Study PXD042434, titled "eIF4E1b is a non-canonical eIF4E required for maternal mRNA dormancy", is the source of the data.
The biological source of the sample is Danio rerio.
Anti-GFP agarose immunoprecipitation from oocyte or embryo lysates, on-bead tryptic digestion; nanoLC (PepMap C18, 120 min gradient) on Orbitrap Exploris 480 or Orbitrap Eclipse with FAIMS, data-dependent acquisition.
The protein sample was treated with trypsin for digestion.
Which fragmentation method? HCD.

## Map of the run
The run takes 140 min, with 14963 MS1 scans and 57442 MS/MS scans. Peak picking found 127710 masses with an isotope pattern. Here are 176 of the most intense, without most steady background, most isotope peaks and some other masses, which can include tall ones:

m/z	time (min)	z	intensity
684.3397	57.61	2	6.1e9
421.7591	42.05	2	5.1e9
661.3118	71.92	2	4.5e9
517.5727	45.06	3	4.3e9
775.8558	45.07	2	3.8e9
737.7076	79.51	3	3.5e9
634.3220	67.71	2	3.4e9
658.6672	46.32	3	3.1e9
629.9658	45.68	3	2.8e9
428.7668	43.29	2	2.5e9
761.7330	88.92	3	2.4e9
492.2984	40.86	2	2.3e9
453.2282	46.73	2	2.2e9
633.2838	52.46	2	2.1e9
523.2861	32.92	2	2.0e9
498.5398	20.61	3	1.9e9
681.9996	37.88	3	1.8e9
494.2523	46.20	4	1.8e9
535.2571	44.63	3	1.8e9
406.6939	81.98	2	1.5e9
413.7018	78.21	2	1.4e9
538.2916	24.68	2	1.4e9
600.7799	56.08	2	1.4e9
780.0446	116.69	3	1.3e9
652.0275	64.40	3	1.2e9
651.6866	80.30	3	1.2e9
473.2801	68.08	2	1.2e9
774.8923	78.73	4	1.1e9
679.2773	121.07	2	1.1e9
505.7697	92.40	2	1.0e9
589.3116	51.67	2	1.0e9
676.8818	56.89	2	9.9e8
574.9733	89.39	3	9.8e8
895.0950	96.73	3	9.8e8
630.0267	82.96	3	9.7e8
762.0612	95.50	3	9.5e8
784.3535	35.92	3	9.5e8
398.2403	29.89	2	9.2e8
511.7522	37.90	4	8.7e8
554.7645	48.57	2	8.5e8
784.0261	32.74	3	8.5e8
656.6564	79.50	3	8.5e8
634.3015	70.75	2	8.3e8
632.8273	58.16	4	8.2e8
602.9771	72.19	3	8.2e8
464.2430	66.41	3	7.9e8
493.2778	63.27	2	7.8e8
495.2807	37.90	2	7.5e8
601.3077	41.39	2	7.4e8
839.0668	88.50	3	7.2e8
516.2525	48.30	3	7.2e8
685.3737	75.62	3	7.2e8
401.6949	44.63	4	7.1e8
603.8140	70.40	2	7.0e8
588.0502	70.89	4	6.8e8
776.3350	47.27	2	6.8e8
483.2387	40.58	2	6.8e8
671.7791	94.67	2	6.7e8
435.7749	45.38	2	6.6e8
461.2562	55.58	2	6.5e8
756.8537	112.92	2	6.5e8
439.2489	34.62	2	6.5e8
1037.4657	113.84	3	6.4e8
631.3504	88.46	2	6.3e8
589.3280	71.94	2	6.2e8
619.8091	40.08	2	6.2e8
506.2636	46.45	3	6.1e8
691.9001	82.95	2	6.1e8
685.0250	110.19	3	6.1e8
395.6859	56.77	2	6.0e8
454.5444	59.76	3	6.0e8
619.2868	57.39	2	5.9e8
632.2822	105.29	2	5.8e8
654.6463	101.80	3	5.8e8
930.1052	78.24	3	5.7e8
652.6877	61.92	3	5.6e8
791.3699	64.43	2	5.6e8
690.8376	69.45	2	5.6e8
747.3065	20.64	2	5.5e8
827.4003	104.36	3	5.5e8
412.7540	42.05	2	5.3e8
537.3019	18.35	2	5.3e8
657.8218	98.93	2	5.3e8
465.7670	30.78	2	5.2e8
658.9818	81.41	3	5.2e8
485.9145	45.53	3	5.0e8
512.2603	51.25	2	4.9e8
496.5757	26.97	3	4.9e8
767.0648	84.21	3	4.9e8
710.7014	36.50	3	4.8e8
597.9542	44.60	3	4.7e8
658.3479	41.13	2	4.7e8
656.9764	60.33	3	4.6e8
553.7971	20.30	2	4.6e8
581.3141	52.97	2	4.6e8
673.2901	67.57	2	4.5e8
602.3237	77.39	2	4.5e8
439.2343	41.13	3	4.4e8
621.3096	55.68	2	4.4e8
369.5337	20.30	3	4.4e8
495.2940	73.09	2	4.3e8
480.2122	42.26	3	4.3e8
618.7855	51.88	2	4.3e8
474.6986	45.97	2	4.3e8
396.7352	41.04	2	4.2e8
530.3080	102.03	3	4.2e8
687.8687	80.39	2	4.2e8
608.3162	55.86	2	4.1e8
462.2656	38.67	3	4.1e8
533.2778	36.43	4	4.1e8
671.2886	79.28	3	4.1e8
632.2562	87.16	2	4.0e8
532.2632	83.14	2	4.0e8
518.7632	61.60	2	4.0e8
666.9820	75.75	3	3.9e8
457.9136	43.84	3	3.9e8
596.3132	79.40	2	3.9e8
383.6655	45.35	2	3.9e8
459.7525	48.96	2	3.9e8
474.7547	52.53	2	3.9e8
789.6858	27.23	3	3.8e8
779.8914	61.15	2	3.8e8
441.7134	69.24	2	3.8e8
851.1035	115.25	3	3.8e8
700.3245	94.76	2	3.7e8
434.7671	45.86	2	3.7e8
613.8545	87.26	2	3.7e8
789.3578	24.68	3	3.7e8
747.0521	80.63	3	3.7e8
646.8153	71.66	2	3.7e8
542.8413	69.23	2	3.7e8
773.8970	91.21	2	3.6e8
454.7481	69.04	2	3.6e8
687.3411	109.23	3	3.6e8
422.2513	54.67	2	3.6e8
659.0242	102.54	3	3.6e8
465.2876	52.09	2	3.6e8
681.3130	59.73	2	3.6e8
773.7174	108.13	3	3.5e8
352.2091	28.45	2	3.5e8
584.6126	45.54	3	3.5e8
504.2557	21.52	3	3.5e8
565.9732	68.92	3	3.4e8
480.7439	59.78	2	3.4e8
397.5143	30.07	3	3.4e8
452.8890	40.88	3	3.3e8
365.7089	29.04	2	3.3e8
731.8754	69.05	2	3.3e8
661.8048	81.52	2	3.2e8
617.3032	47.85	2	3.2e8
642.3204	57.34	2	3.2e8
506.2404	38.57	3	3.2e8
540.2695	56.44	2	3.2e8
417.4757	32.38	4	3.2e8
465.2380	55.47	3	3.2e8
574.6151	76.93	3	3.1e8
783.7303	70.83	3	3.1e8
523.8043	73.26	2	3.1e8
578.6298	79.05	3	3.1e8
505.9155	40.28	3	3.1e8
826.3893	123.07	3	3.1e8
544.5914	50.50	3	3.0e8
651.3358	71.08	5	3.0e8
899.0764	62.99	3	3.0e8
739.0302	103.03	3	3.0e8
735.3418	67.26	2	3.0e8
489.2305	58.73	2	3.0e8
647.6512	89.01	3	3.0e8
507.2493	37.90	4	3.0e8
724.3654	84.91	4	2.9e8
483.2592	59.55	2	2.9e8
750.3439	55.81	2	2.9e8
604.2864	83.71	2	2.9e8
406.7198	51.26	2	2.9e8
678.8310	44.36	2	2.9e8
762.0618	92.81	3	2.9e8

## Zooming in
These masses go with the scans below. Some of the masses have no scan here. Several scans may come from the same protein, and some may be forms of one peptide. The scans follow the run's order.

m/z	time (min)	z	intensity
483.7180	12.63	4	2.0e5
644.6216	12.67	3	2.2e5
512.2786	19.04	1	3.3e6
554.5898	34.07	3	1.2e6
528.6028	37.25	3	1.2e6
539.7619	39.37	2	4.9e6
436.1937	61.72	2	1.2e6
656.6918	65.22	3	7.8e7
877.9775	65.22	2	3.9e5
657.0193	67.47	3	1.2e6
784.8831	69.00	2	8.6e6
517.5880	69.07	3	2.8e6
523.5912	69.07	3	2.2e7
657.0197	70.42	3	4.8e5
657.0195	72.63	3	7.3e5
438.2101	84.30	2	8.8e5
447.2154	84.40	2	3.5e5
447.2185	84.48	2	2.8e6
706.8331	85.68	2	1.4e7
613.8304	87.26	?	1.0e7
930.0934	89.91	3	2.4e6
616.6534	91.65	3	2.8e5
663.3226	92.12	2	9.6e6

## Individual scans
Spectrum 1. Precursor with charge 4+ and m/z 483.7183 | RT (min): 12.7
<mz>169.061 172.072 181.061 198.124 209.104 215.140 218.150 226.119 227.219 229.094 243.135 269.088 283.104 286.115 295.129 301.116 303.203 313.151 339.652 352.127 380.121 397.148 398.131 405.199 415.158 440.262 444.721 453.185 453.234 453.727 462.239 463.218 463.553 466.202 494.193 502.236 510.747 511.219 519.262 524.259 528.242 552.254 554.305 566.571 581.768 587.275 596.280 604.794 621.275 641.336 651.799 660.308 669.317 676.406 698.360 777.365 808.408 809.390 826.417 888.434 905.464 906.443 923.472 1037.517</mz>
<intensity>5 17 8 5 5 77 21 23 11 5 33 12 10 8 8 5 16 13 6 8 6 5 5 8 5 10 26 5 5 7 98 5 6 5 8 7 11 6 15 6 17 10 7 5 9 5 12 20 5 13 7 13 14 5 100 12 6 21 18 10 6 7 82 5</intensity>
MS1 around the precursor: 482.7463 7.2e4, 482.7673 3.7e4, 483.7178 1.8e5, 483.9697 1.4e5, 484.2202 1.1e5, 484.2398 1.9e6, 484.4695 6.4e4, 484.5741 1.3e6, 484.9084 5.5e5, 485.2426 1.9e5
Match: QDDSVHAVNHEEHTDAK (low)
Protein: Paralemmin-3 (palm3, A1A5V2), if the peptide is right
Ion assignments: 209.104 = y4-NH3^2, 218.150 = y2, 463.218 = y12^3, 463.553 = y12^3+i, 552.254 = b10^2, 581.768 = y10-NH3^2
Another precursor seems to contribute: LEGNNPQGSNHGVK [z=3] - 243.135 = b2, 303.203 = y3, 440.262 = y4, 528.242 = b5, 554.305 = y5, 641.336 = y6, 698.360 = y7, 826.417 = y8, 923.472 = y9, 1037.517 = y10

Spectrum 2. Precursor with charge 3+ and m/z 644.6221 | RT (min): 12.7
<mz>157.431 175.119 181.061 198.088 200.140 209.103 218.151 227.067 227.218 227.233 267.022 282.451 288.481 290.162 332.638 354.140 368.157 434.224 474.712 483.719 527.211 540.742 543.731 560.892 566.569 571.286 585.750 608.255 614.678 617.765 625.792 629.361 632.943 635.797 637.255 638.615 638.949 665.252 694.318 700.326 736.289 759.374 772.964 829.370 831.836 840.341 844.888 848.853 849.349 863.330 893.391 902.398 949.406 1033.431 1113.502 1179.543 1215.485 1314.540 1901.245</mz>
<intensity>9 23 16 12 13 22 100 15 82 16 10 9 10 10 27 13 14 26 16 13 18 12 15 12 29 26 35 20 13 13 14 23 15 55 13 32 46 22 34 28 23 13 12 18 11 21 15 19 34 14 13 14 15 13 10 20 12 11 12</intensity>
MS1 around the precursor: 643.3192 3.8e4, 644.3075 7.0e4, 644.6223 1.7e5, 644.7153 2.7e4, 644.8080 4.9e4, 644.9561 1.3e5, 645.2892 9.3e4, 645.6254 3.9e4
Match: QDDSVHAVNHEEHTDAK (high)
Protein: Paralemmin-3 (palm3, A1A5V2)
Ion assignments: 200.140 = y2-H2O, 209.103 = y4-NH3^2, 218.151 = y2, 227.067 = b2-NH3, 332.638 = b6-H2O^2, 354.140 = internal HTD, 368.157 = b7-H2O^2, 434.224 = y4, 474.712 = b9-H2O^2, 483.719 = b9^2, 527.211 = b5-H2O, 540.742 = y9^2, 543.731 = b10-NH3^2, 571.286 = y5, 608.255 = b11-NH3^2, 625.792 = y11^2, 638.615 = parent-H2O^3, 638.949 = parent-NH3^3, 665.252 = b6-NH3, 694.318 = y12^2, 700.326 = y6, 736.289 = b7-NH3, 829.370 = y7, 844.888 = y15^2, 848.853 = b15-H2O^2, 849.349 = b15-NH3^2, 902.398 = y16^2, 949.406 = b9-NH3, 1179.543 = y10

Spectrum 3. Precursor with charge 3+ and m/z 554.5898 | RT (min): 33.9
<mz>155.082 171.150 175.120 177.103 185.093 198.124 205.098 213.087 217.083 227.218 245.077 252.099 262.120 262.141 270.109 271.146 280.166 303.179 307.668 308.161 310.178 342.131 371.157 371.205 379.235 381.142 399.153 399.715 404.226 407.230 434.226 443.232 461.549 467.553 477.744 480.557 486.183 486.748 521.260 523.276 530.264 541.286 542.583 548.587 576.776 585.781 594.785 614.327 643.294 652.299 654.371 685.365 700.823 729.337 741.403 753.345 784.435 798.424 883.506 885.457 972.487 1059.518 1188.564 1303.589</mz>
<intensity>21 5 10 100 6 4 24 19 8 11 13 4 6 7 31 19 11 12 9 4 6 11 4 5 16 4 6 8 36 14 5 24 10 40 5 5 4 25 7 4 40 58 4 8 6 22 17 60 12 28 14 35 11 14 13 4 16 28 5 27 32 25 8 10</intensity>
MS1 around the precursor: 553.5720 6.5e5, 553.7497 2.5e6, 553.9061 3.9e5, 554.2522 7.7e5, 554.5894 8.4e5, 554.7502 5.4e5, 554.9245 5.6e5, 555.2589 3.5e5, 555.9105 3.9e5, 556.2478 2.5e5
Match: GFGPDESSSGSIHTQR (high)
Protein: RNA-binding protein FXR1 (fxr1, F1QLR3)
Ion assignments: 155.082 = internal GP, 175.120 = y1, 177.103 = a2, 185.093 = internal PD-CO, 205.098 = b2, 213.087 = internal PD, 217.083 = internal ES, 245.077 = internal DE, 262.120 = b3, 262.141 = y4-H2O^2, 270.109 = internal GPD, 271.146 = y4^2, 303.179 = y2, 342.131 = internal PDE, 371.205 = y6^2, 399.153 = internal GPDE, 399.715 = y7^2, 404.226 = y3, 434.226 = y8-H2O^2, 443.232 = y8^2, 467.553 = y13^3, 477.744 = y9-H2O^2, 486.748 = y9^2, 521.260 = y10-H2O^2, 523.276 = y4-H2O, 530.264 = y10^2, 541.286 = y4, 548.587 = parent-H2O^3, 585.781 = y11-H2O^2, 594.785 = y11^2, 643.294 = y12-H2O^2, 652.299 = y12^2, 654.371 = y5, 700.823 = y13^2, 729.337 = y14^2, 741.403 = y6, 798.424 = y7, 885.457 = y8, 972.487 = y9, 1059.518 = y10, 1188.564 = y11, 1303.589 = y12
Another precursor seems to contribute: EPVVAPSTPGR [z=2] - 614.327 = y6, 685.365 = y7, 784.435 = y8, 883.506 = y9

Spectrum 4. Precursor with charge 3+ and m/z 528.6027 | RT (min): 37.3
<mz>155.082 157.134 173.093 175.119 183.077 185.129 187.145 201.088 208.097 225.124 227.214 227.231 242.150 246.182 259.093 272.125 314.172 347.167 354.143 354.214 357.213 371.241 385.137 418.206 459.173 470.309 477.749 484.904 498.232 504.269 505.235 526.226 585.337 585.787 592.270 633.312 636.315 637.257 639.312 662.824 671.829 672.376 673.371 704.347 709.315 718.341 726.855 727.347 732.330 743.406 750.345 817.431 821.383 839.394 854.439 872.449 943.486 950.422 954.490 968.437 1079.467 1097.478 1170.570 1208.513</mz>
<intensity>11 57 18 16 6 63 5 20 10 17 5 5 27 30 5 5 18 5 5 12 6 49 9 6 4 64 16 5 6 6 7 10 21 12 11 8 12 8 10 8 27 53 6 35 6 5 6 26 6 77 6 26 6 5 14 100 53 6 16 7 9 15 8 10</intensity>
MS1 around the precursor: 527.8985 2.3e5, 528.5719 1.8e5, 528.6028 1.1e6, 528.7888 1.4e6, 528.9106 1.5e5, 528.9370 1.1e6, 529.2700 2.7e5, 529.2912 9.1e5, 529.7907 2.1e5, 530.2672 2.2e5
Match: LQATSEHLAEEEVK (high)
Protein: Paralemmin-3 (palm3, A1A5V2)
Ion assignments: 225.124 = b2-NH3, 242.150 = b2, 246.182 = y2, 314.172 = internal LAE, 354.143 = internal SEH, 357.213 = y3-H2O, 459.173 = internal AEEE, 477.749 = y8^2, 504.269 = y4, 585.787 = y10^2, 633.312 = y5, 636.315 = y11^2, 662.824 = y12-H2O^2, 671.829 = y12^2, 704.347 = y6, 726.855 = y13-H2O^2, 727.347 = y13-NH3^2, 750.345 = b7-NH3, 817.431 = y7, 954.490 = y8, 1170.570 = y10

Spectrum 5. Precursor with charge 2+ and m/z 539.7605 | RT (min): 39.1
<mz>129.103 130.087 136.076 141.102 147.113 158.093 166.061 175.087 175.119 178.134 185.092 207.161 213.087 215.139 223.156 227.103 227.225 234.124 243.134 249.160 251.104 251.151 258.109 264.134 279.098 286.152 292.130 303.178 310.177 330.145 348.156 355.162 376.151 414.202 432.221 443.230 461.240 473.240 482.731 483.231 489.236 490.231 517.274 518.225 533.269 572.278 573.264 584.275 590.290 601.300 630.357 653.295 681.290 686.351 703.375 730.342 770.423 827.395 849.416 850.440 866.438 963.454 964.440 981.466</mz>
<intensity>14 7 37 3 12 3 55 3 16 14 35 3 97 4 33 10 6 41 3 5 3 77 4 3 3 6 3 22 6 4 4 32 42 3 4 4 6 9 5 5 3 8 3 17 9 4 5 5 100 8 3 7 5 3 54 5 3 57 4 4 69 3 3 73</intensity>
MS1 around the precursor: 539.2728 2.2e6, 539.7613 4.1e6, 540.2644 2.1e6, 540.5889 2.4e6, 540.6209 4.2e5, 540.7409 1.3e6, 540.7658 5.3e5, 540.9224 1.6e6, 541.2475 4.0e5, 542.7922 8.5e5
Match: PDYLGTEQR (high)
Protein: 26S proteasome regulatory subunit 7 (psmc2, Q7T3B1)
Ion assignments: 136.076 = imm(Y), 158.093 = y1-NH3, 175.119 = y1, 185.092 = a2, 213.087 = b2, 251.104 = internal DY-CO, 258.109 = internal EQ, 279.098 = internal DY, 286.152 = y2-NH3, 303.178 = y2, 348.156 = a3, 376.151 = b3, 432.221 = y3, 461.240 = a4, 489.236 = b4, 533.269 = y4, 572.278 = y5-H2O, 573.264 = y5-NH3, 590.290 = y5, 686.351 = y6-NH3, 703.375 = y6, 849.416 = y7-NH3, 866.438 = y7, 963.454 = y8-H2O, 964.440 = y8-NH3, 981.466 = y8

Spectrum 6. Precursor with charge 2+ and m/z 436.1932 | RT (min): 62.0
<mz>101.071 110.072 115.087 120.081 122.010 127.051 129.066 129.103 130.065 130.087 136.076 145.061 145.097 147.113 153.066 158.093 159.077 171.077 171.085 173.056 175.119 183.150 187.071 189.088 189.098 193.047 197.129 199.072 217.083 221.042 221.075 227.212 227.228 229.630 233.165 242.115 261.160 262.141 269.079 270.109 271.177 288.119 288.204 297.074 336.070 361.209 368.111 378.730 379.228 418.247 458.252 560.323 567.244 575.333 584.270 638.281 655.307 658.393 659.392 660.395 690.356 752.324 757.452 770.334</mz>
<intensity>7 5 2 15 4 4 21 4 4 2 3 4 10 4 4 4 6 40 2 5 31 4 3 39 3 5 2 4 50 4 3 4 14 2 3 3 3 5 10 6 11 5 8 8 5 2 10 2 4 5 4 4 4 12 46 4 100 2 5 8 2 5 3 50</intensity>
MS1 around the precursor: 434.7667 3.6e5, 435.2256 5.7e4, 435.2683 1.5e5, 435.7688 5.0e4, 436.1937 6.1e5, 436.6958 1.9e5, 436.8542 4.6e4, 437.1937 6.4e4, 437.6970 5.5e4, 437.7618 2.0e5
Match: TDAC[+45.9877]FIR (fairly high)
Protein: 26S proteasome regulatory subunit 7 (psmc2, Q7T3B1)
Ion assignments: 120.081 = imm(F), 158.093 = y1-NH3, 159.077 = internal DA-CO, 175.119 = y1, 187.071 = internal DA, 189.088 = a2, 193.047 = internal AC[+45.9877]-CO, 199.072 = b2-H2O, 217.083 = b2, 221.042 = internal AC[+45.9877], 233.165 = internal FI-CO, 261.160 = internal FI, 269.079 = internal C[+45.9877]F-CO, 270.109 = b3-H2O, 271.177 = y2-NH3, 288.119 = b3, 288.204 = y2, 297.074 = internal C[+45.9877]F, 336.070 = internal DAC[+45.9877], 368.111 = internal AC[+45.9877]F, 418.247 = y3-NH3, 567.244 = y4-NH3, 584.270 = y4, 638.281 = y5-NH3, 655.307 = y5, 752.324 = y6-H2O, 770.334 = y6

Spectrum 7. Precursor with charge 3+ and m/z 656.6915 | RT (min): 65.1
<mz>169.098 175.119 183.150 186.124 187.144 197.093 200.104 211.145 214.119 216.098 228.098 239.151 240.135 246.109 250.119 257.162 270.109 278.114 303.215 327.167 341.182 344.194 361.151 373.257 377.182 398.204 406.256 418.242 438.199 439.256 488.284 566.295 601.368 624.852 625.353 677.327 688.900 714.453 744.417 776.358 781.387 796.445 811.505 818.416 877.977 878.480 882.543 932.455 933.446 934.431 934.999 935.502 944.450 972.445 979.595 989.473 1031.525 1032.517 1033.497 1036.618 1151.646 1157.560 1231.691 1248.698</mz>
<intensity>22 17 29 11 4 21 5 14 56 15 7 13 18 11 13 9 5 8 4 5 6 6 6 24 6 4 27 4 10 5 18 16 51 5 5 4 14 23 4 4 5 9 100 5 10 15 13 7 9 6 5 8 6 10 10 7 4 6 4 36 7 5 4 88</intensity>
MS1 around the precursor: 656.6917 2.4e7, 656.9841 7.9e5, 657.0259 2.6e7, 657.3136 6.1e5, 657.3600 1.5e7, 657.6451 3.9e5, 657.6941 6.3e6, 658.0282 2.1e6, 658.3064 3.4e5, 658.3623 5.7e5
Match: VNYSQKPDGPAPIIDVVR (high)
Protein: Large ribosomal subunit protein uL15 (rpl27a, Q6P2M0)
Ion assignments: 169.098 = internal PA, 175.119 = y1, 183.150 = internal PI-CO, 186.124 = a2, 197.093 = b2-NH3, 211.145 = internal PI, 214.119 = b2, 216.098 = internal SQ, 250.119 = internal NY-CO, 257.162 = y2-NH3, 270.109 = internal PDG, 278.114 = internal NY, 341.182 = internal KPD, 344.194 = internal SQK, 373.257 = y3, 377.182 = b3, 398.204 = internal KPDG, 406.256 = y7^2, 438.199 = internal PDGPA, 439.256 = internal PIID, 488.284 = y4, 601.368 = y5, 624.852 = y12^2, 625.353 = y12^2+i, 688.900 = y13^2, 714.453 = y6, 744.417 = y14-NH3^2, 796.445 = y15^2, 811.505 = y7, 877.977 = y16^2, 878.480 = y16^2+i, 882.543 = y8, 932.455 = b8, 934.999 = y17^2, 935.502 = y17^2+i, 972.445 = b9-NH3, 979.595 = y9, 989.473 = b9, 1036.618 = y10, 1151.646 = y11, 1157.560 = b11, 1248.698 = y12

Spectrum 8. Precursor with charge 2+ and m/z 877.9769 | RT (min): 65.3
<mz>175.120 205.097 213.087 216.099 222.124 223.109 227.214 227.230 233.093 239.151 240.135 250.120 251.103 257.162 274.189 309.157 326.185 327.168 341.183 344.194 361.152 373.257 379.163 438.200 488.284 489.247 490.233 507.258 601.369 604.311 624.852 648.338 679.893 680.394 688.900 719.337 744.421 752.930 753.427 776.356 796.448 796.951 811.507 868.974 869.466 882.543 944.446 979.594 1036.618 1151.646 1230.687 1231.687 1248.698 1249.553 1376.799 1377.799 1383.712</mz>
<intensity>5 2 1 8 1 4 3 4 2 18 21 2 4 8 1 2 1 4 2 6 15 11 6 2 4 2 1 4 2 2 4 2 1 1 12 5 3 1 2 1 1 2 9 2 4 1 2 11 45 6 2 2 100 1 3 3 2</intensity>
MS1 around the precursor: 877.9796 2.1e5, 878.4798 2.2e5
Compared with scan 7, this peptide measures about 213.11 Da lighter. The two peak together, so the shorter may have broken off the longer in the ion source. Shared peaks include scan 7's y8, y9, y10, y11, y12, y12^2, y13^2 and y15^2. Shifted by that mass: that scan's b8 to 719.337 (b6 here), b9 to 776.356 (b7 here), b11 to 944.446 (b9 here).
Match: YSQKPDGPAPIIDVVR (high)
Protein: Large ribosomal subunit protein uL15 (rpl27a, Q6P2M0)
Ion assignments: 175.120 = y1, 213.087 = internal PD, 216.099 = internal SQ, 223.109 = a2, 233.093 = b2-H2O, 251.103 = b2, 257.162 = y2-NH3, 274.189 = y2, 326.185 = internal SQK-H2O, 341.183 = internal KPD, 344.194 = internal SQK, 361.152 = b3-H2O, 373.257 = y3, 379.163 = b3, 438.200 = internal PDGPA, 488.284 = y4, 489.247 = b4-H2O, 490.233 = b4-NH3, 507.258 = b4, 601.369 = y5, 604.311 = b5, 624.852 = y12^2, 679.893 = y13-H2O^2, 680.394 = y13-NH3^2, 688.900 = y13^2, 719.337 = b6, 744.421 = y14-NH3^2, 752.930 = y14^2, 753.427 = y14^2+i, 776.356 = b7, 796.448 = y15^2, 811.507 = y7, 868.974 = parent-H2O^2, 869.466 = parent-NH3^2, 882.543 = y8, 944.446 = b9, 979.594 = y9, 1036.618 = y10, 1151.646 = y11, 1230.687 = y12-H2O, 1231.687 = y12-H2O+i, 1248.698 = y12, 1376.799 = y13, 1377.799 = y13+i

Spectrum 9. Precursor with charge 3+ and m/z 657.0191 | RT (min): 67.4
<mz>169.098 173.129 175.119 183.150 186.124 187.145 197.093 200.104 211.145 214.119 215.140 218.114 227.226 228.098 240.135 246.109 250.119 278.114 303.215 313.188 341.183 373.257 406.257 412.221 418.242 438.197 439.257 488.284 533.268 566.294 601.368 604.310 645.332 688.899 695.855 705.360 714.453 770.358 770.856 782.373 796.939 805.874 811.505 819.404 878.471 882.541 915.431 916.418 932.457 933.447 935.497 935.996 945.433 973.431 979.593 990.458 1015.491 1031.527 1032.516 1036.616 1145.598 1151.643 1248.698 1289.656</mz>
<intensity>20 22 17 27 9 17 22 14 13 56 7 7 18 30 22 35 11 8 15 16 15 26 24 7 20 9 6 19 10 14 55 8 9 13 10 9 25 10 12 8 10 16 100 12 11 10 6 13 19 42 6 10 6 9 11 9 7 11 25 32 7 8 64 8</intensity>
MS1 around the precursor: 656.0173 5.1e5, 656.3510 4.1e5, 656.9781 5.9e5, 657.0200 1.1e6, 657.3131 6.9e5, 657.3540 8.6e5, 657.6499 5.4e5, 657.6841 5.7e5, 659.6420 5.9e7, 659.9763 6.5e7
Against scan 7, the neutral mass is about 0.98 Da heavier. Recurring here: scan 7's y7, y7^2, y8, y9, y10, y11, y12 and y13^2. Shifted by that mass, divided by the ion's charge: scan 7's b9 to 990.458, y15^2 to 796.939, y16^2 to 878.471, y17^2 to 935.497.
Match: VNYSQ[Deamidated]KPDGPAPIIDVVR (fairly high)
Protein: Large ribosomal subunit protein uL15 (rpl27a, Q6P2M0)
Ion assignments: 169.098 = internal PA, 175.119 = y1, 183.150 = internal PI-CO, 186.124 = a2, 197.093 = b2-NH3, 211.145 = internal PI, 214.119 = b2, 250.119 = internal NY-CO, 278.114 = internal NY, 341.183 = internal KPD, 373.257 = y3, 406.257 = y7^2, 438.197 = internal PDGPA, 439.257 = internal PIID, 488.284 = y4, 601.368 = y5, 688.899 = y13^2, 714.453 = y6, 796.939 = y15^2, 811.505 = y7, 878.471 = y16^2, 882.541 = y8, 915.431 = b8-H2O, 935.497 = y17^2, 935.996 = y17^2+i, 973.431 = b9-NH3, 979.593 = y9, 990.458 = b9, 1036.616 = y10, 1151.643 = y11, 1248.698 = y12

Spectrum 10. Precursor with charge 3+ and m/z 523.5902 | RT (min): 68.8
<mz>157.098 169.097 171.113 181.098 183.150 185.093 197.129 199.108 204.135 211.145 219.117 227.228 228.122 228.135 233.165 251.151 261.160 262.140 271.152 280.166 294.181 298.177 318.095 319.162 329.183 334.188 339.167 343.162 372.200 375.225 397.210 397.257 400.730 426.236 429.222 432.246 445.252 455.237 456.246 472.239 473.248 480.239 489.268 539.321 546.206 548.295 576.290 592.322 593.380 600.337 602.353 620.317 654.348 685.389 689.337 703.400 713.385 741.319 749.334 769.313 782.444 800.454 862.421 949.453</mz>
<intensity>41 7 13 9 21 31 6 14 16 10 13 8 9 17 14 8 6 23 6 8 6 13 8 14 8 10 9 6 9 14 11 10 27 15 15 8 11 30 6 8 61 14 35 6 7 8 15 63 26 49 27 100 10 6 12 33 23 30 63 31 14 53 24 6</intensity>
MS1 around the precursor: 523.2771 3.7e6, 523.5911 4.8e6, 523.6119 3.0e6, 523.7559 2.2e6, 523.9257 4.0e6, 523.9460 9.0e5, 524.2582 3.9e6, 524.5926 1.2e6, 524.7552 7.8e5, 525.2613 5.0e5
Match: RNTTFC[+45.9877]PTINLDK (fairly high)
Protein: Large ribosomal subunit protein uL15 (rpl27a, Q6P2M0)
Ion assignments: 171.113 = internal PT-CO, 181.098 = internal PT-H2O, 199.108 = internal PT, 228.122 = b4-H2O^2, 228.135 = internal IN, 262.140 = y2, 271.152 = b2, 329.183 = internal TIN, 343.162 = internal NLD, 372.200 = b3, 375.225 = y3, 400.730 = y7^2, 426.236 = internal PTIN, 445.252 = a4, 455.237 = b4-H2O, 456.246 = internal INLD, 472.239 = y4-NH3, 473.248 = b4, 489.268 = y4, 539.321 = internal PTINL, 592.322 = a5, 602.353 = y5, 620.317 = b5, 654.348 = internal PTINLD, 685.389 = y6-H2O, 703.400 = y6, 741.319 = a6, 769.313 = b6, 782.444 = y7-H2O, 800.454 = y7, 949.453 = y8

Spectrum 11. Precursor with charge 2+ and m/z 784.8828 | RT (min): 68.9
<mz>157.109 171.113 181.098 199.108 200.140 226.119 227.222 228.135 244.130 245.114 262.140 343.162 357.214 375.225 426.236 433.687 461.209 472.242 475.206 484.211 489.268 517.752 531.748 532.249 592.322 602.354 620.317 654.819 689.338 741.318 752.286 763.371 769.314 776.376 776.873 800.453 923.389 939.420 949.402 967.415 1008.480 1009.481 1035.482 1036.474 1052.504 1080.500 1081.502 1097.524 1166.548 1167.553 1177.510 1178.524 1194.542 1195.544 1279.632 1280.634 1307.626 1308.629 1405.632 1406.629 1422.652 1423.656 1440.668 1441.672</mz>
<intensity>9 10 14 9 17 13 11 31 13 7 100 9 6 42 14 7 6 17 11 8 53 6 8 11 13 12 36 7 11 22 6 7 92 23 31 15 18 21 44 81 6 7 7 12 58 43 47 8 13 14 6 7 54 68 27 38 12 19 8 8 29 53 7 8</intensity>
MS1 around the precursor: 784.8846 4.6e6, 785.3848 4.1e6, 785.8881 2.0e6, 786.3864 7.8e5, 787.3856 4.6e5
The same neutral mass as scan 10, at another charge and at about the same time. The peaks in common include scan 10's b5, b6, y2, y3, y4, y5 and y7.
Match: RNTTFC[+45.9877]PTINLDK (fairly high)
Protein: Large ribosomal subunit protein uL15 (rpl27a, Q6P2M0)
Ion assignments: 171.113 = internal PT-CO, 181.098 = internal PT-H2O, 199.108 = internal PT, 200.140 = internal IN-CO, 228.135 = internal IN, 244.130 = y2-H2O, 245.114 = y2-NH3, 262.140 = y2, 343.162 = internal NLD, 357.214 = y3-H2O, 375.225 = y3, 426.236 = internal PTIN, 433.687 = b7^2, 472.242 = y4-NH3, 475.206 = b8-H2O^2, 484.211 = b8^2, 489.268 = y4, 531.748 = b9-H2O^2, 592.322 = a5, 602.354 = y5, 620.317 = b5, 741.318 = a6, 752.286 = b6-NH3, 769.314 = b6, 776.376 = parent-NH3^2, 776.873 = parent-NH3^2+i, 800.453 = y7, 939.420 = a8, 949.402 = b8-H2O, 967.415 = b8, 1052.504 = a9, 1080.500 = b9, 1081.502 = b9+i, 1166.548 = a10, 1167.553 = a10+i, 1177.510 = b10-NH3, 1178.524 = b10-NH3+i, 1194.542 = b10, 1195.544 = b10+i, 1279.632 = a11, 1280.634 = a11+i, 1307.626 = b11, 1308.629 = b11+i, 1405.632 = b12-NH3, 1406.629 = b12-NH3+i, 1422.652 = b12

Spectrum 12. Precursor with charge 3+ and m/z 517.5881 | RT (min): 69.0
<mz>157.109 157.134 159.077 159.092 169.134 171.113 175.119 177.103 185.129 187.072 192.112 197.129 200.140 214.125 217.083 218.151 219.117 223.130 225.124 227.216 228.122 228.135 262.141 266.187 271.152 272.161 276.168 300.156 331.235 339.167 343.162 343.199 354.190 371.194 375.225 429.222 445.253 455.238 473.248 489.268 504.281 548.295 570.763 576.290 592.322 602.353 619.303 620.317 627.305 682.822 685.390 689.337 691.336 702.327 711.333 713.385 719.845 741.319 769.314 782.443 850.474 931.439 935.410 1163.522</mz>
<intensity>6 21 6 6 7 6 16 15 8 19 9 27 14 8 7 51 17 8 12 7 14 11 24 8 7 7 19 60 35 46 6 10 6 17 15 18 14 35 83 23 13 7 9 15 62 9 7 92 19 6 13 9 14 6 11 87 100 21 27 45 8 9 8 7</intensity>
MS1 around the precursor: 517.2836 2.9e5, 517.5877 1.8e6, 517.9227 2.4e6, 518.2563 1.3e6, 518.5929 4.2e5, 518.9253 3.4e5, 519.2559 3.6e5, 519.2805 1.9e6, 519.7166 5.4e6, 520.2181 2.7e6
Match: RNTTFC[+45.9877]PT[-18.0106]INLDK (low)
Protein: Large ribosomal subunit protein uL15 (rpl27a, Q6P2M0), if the peptide is right
Ion assignments: 228.122 = b4-H2O^2, 262.141 = y2, 271.152 = b2, 343.162 = internal NLD, 343.199 = y6^2, 354.190 = b3-H2O, 375.225 = y3, 445.253 = a4, 455.238 = b4-H2O, 473.248 = b4, 489.268 = y4, 592.322 = a5, 602.353 = y5, 620.317 = b5, 685.390 = y6, 741.319 = a6, 769.314 = b6, 782.443 = y7, 931.439 = y8

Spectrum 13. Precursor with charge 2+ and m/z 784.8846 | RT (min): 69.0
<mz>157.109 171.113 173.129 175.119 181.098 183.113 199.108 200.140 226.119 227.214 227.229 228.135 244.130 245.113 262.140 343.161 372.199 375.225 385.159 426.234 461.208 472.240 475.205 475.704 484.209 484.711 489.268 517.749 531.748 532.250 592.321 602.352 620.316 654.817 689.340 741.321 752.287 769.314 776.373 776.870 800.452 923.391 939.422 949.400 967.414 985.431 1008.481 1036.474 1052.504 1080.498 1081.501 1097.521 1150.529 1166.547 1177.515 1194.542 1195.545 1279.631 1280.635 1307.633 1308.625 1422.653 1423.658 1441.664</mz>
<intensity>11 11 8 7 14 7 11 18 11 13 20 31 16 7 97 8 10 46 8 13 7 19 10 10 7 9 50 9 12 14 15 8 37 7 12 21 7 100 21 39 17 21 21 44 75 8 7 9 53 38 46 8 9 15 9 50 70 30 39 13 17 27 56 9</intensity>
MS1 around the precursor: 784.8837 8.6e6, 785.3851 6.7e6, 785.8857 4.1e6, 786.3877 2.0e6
The same precursor as scan 11 and at about the same time. The peaks in common include scan 11's b10, b11, b12, y2, y3, y4, y5 and y7.
Match: RNTTFC[+45.9877]PTINLDK (fairly high)
Protein: Large ribosomal subunit protein uL15 (rpl27a, Q6P2M0)
Ion assignments: 171.113 = internal PT-CO, 181.098 = internal PT-H2O, 199.108 = internal PT, 200.140 = internal IN-CO, 228.135 = internal IN, 244.130 = y2-H2O, 245.113 = y2-NH3, 262.140 = y2, 343.161 = internal NLD, 372.199 = b3, 375.225 = y3, 385.159 = b6^2, 426.234 = internal PTIN, 472.240 = y4-NH3, 475.205 = b8-H2O^2, 475.704 = b8-H2O^2+i, 484.209 = b8^2, 489.268 = y4, 531.748 = b9-H2O^2, 532.250 = b9-H2O^2+i, 592.321 = a5, 602.352 = y5, 620.316 = b5, 741.321 = a6, 752.287 = b6-NH3, 769.314 = b6, 776.373 = parent-NH3^2, 776.870 = parent-NH3^2+i, 800.452 = y7, 939.422 = a8, 949.400 = b8-H2O, 967.414 = b8, 1052.504 = a9, 1080.498 = b9, 1081.501 = b9+i, 1166.547 = a10, 1177.515 = b10-NH3, 1194.542 = b10, 1195.545 = b10+i, 1279.631 = a11, 1280.635 = a11+i, 1307.633 = b11, 1422.653 = b12

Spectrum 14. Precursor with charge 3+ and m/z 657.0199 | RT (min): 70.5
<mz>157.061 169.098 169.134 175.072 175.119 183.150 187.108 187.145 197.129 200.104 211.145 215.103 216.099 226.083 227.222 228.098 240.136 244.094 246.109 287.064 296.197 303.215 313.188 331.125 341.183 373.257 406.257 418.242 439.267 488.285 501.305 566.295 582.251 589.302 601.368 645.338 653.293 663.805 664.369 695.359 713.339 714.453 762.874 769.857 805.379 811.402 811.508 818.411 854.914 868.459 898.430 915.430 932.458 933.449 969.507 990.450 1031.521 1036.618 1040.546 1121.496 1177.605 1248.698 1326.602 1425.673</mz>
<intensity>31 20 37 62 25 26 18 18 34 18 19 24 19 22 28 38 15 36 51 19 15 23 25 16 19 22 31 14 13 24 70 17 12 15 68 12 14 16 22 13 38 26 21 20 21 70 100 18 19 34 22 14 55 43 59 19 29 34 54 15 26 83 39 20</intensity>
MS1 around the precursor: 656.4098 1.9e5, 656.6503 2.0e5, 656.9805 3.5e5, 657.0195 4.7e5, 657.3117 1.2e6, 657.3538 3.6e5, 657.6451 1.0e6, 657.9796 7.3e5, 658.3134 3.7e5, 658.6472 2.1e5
The same precursor as scan 9, but 3 min later. A modification may sit on another residue here, which would move the fragments between the two sites. Shared peaks include that scan's y3, y4, y5, y6, y7, y7^2, y10 and y12.
Match: VN[Deamidated]YSQKPDGPAPIIDVVR (high)
Protein: Large ribosomal subunit protein uL15 (rpl27a, Q6P2M0)
Ion assignments: 175.119 = y1, 187.108 = a2, 215.103 = b2, 341.183 = internal KPD, 373.257 = y3, 406.257 = y7^2, 488.285 = y4, 601.368 = y5, 714.453 = y6, 811.508 = y7, 818.411 = b7, 915.430 = b8-H2O, 990.450 = b9, 1036.618 = y10, 1248.698 = y12

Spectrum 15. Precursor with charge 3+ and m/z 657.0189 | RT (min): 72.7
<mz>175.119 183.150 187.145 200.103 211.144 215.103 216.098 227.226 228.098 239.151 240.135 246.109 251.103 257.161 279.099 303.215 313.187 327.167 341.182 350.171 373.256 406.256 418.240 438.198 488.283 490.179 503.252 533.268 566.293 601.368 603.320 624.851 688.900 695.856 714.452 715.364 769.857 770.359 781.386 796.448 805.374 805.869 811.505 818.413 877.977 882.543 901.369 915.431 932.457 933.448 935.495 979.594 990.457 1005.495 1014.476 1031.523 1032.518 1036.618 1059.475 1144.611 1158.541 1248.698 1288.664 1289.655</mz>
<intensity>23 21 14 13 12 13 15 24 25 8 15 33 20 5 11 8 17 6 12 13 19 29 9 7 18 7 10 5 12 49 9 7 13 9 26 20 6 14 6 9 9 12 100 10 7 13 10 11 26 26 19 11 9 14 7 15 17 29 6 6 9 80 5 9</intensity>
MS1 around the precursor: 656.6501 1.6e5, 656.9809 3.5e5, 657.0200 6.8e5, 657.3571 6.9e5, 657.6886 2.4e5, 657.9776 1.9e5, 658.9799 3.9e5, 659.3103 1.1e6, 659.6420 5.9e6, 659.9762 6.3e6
Same precursor as scan 9, but 5 min later. A modification may sit on another residue here, which would move the fragments between the two sites. The peaks in common include scan 9's y7, y7^2, y8, y9, y10, y12, y13^2 and y17^2.
Match: VN[Deamidated]YSQKPDGPAPIIDVVR (high)
Protein: Large ribosomal subunit protein uL15 (rpl27a, Q6P2M0)
Ion assignments: 175.119 = y1, 183.150 = internal PI-CO, 211.144 = internal PI, 215.103 = b2, 216.098 = internal SQ, 251.103 = internal YS, 257.161 = y2-NH3, 279.099 = internal N[Deamidated]Y, 341.182 = internal KPD, 350.171 = a3, 373.256 = y3, 406.256 = y7^2, 438.198 = internal PDGPA, 488.283 = y4, 601.368 = y5, 624.851 = y12^2, 688.900 = y13^2, 714.452 = y6, 796.448 = y15^2, 811.505 = y7, 818.413 = b7, 877.977 = y16^2, 882.543 = y8, 915.431 = b8-H2O, 935.495 = y17^2, 979.594 = y9, 990.457 = b9, 1036.618 = y10, 1158.541 = b11, 1248.698 = y12

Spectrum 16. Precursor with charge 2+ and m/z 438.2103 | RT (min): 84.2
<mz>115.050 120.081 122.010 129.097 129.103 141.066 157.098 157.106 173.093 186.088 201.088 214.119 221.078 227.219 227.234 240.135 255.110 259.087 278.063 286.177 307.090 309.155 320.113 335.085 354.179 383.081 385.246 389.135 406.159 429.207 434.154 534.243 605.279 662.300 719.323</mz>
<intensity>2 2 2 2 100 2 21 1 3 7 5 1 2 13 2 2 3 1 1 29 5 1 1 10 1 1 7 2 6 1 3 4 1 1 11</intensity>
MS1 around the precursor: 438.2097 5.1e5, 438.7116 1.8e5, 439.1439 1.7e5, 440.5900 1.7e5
Match: GVGGAC[+45.9877]VLT[-18.0106]A (low)
Protein: Large ribosomal subunit protein uL15 (rpl27a, Q6P2M0), if the peptide is right
Ion assignments: 115.050 = internal GG, 129.103 = a2, 157.098 = b2, 173.093 = y2, 186.088 = internal GGA, 214.119 = b3, 278.063 = internal GAC[+45.9877], 286.177 = y3, 320.113 = internal AC[+45.9877]V, 335.085 = internal GGAC[+45.9877], 385.246 = y4, 429.207 = parent-H2O^2, 534.243 = y5, 605.279 = y6, 662.300 = y7, 719.323 = y8

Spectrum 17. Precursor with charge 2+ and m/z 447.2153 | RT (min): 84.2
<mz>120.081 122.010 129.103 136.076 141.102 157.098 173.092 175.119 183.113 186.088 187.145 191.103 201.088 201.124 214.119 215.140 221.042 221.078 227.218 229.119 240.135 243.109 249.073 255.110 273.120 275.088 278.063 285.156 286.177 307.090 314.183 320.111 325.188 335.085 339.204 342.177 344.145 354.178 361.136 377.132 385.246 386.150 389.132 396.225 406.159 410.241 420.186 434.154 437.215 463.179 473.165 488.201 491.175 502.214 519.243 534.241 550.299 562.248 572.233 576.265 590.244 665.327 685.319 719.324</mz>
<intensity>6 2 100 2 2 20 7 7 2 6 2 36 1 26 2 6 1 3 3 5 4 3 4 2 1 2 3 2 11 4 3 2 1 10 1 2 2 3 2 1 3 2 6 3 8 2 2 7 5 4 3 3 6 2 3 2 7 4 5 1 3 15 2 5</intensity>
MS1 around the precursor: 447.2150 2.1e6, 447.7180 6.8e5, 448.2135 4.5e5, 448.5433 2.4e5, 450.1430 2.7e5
Match: GVGGAC[+45.9877]VLTA (fairly high)
Protein: Large ribosomal subunit protein uL15 (rpl27a, Q6P2M0)
Ion assignments: 129.103 = a2, 157.098 = b2, 173.092 = y2-H2O, 186.088 = internal GGA, 187.145 = internal LT-CO, 191.103 = y2, 214.119 = b3, 215.140 = internal LT, 221.042 = internal AC[+45.9877], 221.078 = internal C[+45.9877]V-CO, 249.073 = internal C[+45.9877]V, 278.063 = internal GAC[+45.9877], 285.156 = internal VGGA, 286.177 = y3-H2O, 314.183 = a5, 320.111 = internal AC[+45.9877]V, 335.085 = internal GGAC[+45.9877], 342.177 = b5, 377.132 = internal GAC[+45.9877]V, 385.246 = y4-H2O, 463.179 = a6, 473.165 = b6-H2O, 491.175 = b6, 534.241 = y5-H2O, 562.248 = a7, 572.233 = b7-H2O, 590.244 = b7, 685.319 = b8-H2O, 719.324 = y8-H2O

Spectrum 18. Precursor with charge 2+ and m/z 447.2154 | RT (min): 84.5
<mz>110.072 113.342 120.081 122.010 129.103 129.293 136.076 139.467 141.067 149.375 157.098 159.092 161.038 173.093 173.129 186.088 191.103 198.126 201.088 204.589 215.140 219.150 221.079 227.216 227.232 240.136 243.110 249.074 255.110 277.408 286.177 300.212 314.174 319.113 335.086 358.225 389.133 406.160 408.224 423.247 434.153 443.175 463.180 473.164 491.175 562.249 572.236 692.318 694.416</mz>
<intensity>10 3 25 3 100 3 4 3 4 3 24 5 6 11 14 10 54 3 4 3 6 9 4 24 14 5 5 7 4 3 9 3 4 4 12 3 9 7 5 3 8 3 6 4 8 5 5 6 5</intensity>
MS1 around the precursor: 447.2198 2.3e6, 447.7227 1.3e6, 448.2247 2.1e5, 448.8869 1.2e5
The same precursor as scan 17 and at about the same time. Recurring here: scan 17's b2, b6 and y2.
Match: GVGGAC[+45.9877]VLTA (fairly high)
Protein: Large ribosomal subunit protein uL15 (rpl27a, Q6P2M0)
Ion assignments: 129.103 = a2, 157.098 = b2, 173.093 = y2-H2O, 186.088 = internal GGA, 191.103 = y2, 215.140 = internal LT, 221.079 = internal C[+45.9877]V-CO, 249.074 = internal C[+45.9877]V, 286.177 = y3-H2O, 335.086 = internal GGAC[+45.9877], 463.180 = a6, 473.164 = b6-H2O, 491.175 = b6, 572.236 = b7-H2O

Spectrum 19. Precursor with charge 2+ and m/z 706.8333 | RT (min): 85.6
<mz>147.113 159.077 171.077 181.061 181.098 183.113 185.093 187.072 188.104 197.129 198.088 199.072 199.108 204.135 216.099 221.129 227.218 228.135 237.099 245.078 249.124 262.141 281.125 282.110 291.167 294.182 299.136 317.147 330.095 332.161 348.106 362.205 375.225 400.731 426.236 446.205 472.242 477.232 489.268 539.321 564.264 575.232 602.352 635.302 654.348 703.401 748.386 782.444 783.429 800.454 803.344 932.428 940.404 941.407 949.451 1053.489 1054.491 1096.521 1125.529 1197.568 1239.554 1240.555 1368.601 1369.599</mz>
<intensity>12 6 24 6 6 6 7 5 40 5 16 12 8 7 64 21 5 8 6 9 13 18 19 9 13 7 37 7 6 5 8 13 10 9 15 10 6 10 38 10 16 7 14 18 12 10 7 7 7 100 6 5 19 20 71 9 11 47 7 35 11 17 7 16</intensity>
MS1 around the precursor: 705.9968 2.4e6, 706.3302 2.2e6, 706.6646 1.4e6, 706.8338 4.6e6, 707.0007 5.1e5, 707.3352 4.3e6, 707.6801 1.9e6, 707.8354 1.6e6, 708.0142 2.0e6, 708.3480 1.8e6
Relative to scan 10, this peptide measures about 156.10 Da lighter. The peaks in common include scan 10's y2, y3, y4, y5, y6, y7, y7^2 and y8. Moved by the same mass: scan 10's b3 to 216.099 (b2 here), b4 to 317.147 (b3 here).
Match: NTTFC[+45.9877]PTINLDK (fairly high)
Protein: Large ribosomal subunit protein uL15 (rpl27a, Q6P2M0)
Ion assignments: 147.113 = y1, 181.098 = internal PT-H2O, 188.104 = a2, 198.088 = b2-H2O, 199.072 = b2-NH3, 199.108 = internal PT, 216.099 = b2, 221.129 = internal TF-CO, 228.135 = internal IN, 249.124 = internal TF, 262.141 = y2, 299.136 = b3-H2O, 317.147 = b3, 330.095 = internal C[+45.9877]PT-H2O, 348.106 = internal C[+45.9877]PT, 375.225 = y3, 400.731 = y7^2, 426.236 = internal PTIN, 446.205 = b4-H2O, 472.242 = y4-NH3, 489.268 = y4, 539.321 = internal PTINL, 602.352 = y5, 654.348 = internal PTINLD, 703.401 = y6, 782.444 = y7-H2O, 783.429 = y7-NH3, 800.454 = y7, 932.428 = y8-NH3, 949.451 = y8, 1096.521 = y9, 1197.568 = y10

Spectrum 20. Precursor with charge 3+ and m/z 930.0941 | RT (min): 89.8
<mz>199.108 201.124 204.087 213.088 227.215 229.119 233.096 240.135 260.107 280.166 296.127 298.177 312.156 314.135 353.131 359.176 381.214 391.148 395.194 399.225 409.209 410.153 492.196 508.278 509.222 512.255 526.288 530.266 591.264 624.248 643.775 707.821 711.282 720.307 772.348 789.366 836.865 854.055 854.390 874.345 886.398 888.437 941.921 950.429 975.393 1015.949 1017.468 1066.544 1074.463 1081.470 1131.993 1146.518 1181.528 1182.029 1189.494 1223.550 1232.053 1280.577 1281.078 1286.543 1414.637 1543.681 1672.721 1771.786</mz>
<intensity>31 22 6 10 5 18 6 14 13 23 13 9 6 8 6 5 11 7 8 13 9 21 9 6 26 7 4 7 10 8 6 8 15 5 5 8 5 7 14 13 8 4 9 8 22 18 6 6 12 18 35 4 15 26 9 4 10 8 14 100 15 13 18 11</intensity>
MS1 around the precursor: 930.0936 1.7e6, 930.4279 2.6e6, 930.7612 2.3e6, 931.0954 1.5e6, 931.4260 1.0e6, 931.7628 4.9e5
Match: IDPTVTMMQVEEKPDVTYSDVGGC[+45.9877]K (fairly high)
Protein: 26S proteasome regulatory subunit 7 (psmc2, Q7T3B1)
Ion assignments: 199.108 = internal PT, 201.124 = a2, 213.088 = internal DP, 229.119 = b2, 233.096 = internal TM, 260.107 = internal MQ, 296.127 = internal DPT-H2O, 298.177 = a3, 312.156 = internal PDV, 314.135 = internal DPT, 353.131 = y3, 359.176 = internal MQV, 391.148 = internal MMQ, 399.225 = internal PTVT, 409.209 = b4-H2O, 410.153 = y4, 492.196 = y5-NH3, 508.278 = b5-H2O, 509.222 = y5, 526.288 = b5, 530.266 = internal PTVTM, 624.248 = y6, 643.775 = y12^2, 707.821 = y13^2, 711.282 = y7, 772.348 = y14^2, 836.865 = y15^2, 854.055 = y23^3, 854.390 = y23^3+i, 874.345 = y8, 886.398 = y16^2, 941.921 = y17-NH3^2, 950.429 = y17^2, 975.393 = y9, 1015.949 = y18^2, 1017.468 = b9, 1074.463 = y10, 1081.470 = y19^2, 1131.993 = y20^2, 1181.528 = y21^2, 1182.029 = y21^2+i, 1189.494 = y11, 1232.053 = y22^2, 1280.577 = y23^2, 1281.078 = y23^2+i, 1286.543 = y12, 1414.637 = y13, 1543.681 = y14, 1672.721 = y15, 1771.786 = y16

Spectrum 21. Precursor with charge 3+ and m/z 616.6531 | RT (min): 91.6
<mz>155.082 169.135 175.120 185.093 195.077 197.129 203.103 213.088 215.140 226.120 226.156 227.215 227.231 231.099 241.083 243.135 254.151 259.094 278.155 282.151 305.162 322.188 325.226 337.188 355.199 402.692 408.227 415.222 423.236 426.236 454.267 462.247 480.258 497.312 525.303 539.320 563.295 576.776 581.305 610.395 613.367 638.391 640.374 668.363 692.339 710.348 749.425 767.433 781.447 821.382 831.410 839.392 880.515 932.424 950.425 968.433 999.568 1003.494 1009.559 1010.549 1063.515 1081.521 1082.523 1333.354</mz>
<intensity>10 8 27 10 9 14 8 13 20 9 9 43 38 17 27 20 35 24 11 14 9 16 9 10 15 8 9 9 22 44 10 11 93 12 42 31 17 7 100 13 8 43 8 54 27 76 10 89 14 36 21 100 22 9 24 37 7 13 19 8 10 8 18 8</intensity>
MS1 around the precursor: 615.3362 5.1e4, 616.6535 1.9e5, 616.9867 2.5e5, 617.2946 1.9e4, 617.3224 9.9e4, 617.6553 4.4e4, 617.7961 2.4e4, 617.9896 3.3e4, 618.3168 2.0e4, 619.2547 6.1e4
Match: VPGVTAIELEEETGTFR (fairly high)
Protein: RNA-binding protein FXR1 (fxr1, F1QLR3)
Ion assignments: 155.082 = internal PG, 169.135 = a2, 175.120 = y1, 197.129 = b2, 203.103 = internal ET-CO, 213.088 = internal ET-H2O, 215.140 = internal IE-CO, 226.156 = a3, 231.099 = internal ET, 241.083 = internal EE-H2O, 243.135 = internal IE, 254.151 = b3, 259.094 = internal EE, 282.151 = y5-H2O^2, 305.162 = y2-NH3, 322.188 = y2, 355.199 = internal PGVT, 415.222 = internal TAIE, 423.236 = y3, 426.236 = internal PGVTA, 454.267 = b5, 462.247 = y4-H2O, 480.258 = y4, 497.312 = a6, 525.303 = b6, 539.320 = internal PGVTAI, 563.295 = y5-H2O, 581.305 = y5, 610.395 = a7, 638.391 = b7, 692.339 = y6-H2O, 710.348 = y6, 749.425 = b8-H2O, 767.433 = b8, 821.382 = y7-H2O, 839.392 = y7, 880.515 = b9, 950.425 = y8-H2O, 968.433 = y8, 1009.559 = b10, 1063.515 = y9-H2O, 1081.521 = y9

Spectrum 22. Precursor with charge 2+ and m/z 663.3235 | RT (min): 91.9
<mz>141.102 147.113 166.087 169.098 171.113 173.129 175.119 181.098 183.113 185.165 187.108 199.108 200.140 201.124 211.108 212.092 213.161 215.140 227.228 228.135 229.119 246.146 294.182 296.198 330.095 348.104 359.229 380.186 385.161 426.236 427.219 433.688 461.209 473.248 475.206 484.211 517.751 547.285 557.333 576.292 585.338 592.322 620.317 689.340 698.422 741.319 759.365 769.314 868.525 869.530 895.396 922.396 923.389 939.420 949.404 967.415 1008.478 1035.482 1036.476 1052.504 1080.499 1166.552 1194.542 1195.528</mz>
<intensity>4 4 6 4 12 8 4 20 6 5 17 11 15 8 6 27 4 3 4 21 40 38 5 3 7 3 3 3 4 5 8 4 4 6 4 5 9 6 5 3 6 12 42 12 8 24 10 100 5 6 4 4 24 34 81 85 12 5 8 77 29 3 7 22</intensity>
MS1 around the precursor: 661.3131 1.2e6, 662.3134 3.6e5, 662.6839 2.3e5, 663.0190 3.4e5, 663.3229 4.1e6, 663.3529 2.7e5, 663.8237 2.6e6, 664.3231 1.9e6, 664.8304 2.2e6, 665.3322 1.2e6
Compared with scan 10, this peptide measures about 243.12 Da lighter. Recurring here: scan 10's b4, b5 and b6. Shifted by that mass: that scan's y4 to 246.146 (y2 here), y5 to 359.229 (y3 here), y7 to 557.333 (y5 here).
Match: RNTTFC[+45.9877]PTINL (fairly high)
Protein: Large ribosomal subunit protein uL15 (rpl27a, Q6P2M0)
Ion assignments: 171.113 = internal PT-CO, 181.098 = internal PT-H2O, 199.108 = internal PT, 215.140 = internal TI, 228.135 = y2-H2O, 229.119 = y2-NH3, 246.146 = y2, 330.095 = internal C[+45.9877]PT-H2O, 348.104 = internal C[+45.9877]PT, 359.229 = y3, 385.161 = b6^2, 426.236 = internal PTIN, 433.688 = b7^2, 473.248 = b4, 475.206 = b8-H2O^2, 484.211 = b8^2, 557.333 = y5, 592.322 = a5, 620.317 = b5, 741.319 = a6, 769.314 = b6, 939.420 = a8, 949.404 = b8-H2O, 967.415 = b8, 1052.504 = a9, 1080.499 = b9, 1166.552 = a10, 1194.542 = b10

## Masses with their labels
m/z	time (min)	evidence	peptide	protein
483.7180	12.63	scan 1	QDDSVHAVNHEEHTDAK (uncertain)	palm3, if the peptide is right
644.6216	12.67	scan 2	QDDSVHAVNHEEHTDAK	palm3
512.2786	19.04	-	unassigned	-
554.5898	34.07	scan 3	GFGPDESSSGSIHTQR	fxr1
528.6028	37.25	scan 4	LQATSEHLAEEEVK	palm3
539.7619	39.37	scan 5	PDYLGTEQR	psmc2
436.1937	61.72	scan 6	TDAC[+45.9877]FIR	psmc2
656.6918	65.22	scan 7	VNYSQKPDGPAPIIDVVR	rpl27a
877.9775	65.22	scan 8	YSQKPDGPAPIIDVVR	rpl27a
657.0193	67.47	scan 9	VNYSQ[Deamidated]KPDGPAPIIDVVR	rpl27a
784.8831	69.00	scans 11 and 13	RNTTFC[+45.9877]PTINLDK	rpl27a
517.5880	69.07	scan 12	RNTTFC[+45.9877]PT[-18.0106]INLDK (only a guess)	rpl27a, if the peptide is right
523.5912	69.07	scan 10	RNTTFC[+45.9877]PTINLDK	rpl27a
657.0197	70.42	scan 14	VN[Deamidated]YSQKPDGPAPIIDVVR	rpl27a
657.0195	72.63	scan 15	VN[Deamidated]YSQKPDGPAPIIDVVR	rpl27a
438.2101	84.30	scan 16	GVGGAC[+45.9877]VLT[-18.0106]A (only a guess)	rpl27a, if the peptide is right
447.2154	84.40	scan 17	GVGGAC[+45.9877]VLTA	rpl27a
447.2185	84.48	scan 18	GVGGAC[+45.9877]VLTA	rpl27a
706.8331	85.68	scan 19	NTTFC[+45.9877]PTINLDK	rpl27a
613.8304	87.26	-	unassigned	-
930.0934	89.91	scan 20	IDPTVTMMQVEEKPDVTYSDVGGC[+45.9877]K	psmc2
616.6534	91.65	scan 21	VPGVTAIELEEETGTFR	fxr1
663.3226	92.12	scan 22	RNTTFC[+45.9877]PTINL	rpl27a

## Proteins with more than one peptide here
- Scans 2 and 4: 2 peptides of Paralemmin-3 (palm3, A1A5V2). These scans cover residues 84-97 and 148-164 of its 431 residues. Scan 1 may belong here too.
- Scans 3 and 21: 2 peptides of RNA-binding protein FXR1 (fxr1, F1QLR3). These scans cover residues 247-263 and 395-410 of its 622 residues.
- Scans 5, 6 and 20: 3 peptides of 26S proteasome regulatory subunit 7 (psmc2, Q7T3B1). These scans cover residues 2-10, 157-181 and 233-239 of its 433 residues.
- Scans 7, 8, 9, 10, 11, 13, 14, 15, 17, 18, 19 and 22: 6 peptides of Large ribosomal subunit protein uL15 (rpl27a, Q6P2M0). These scans cover residues 65-77, 88-105 and 139-148 of its 148 residues. Scans 12 and 16 may belong here too.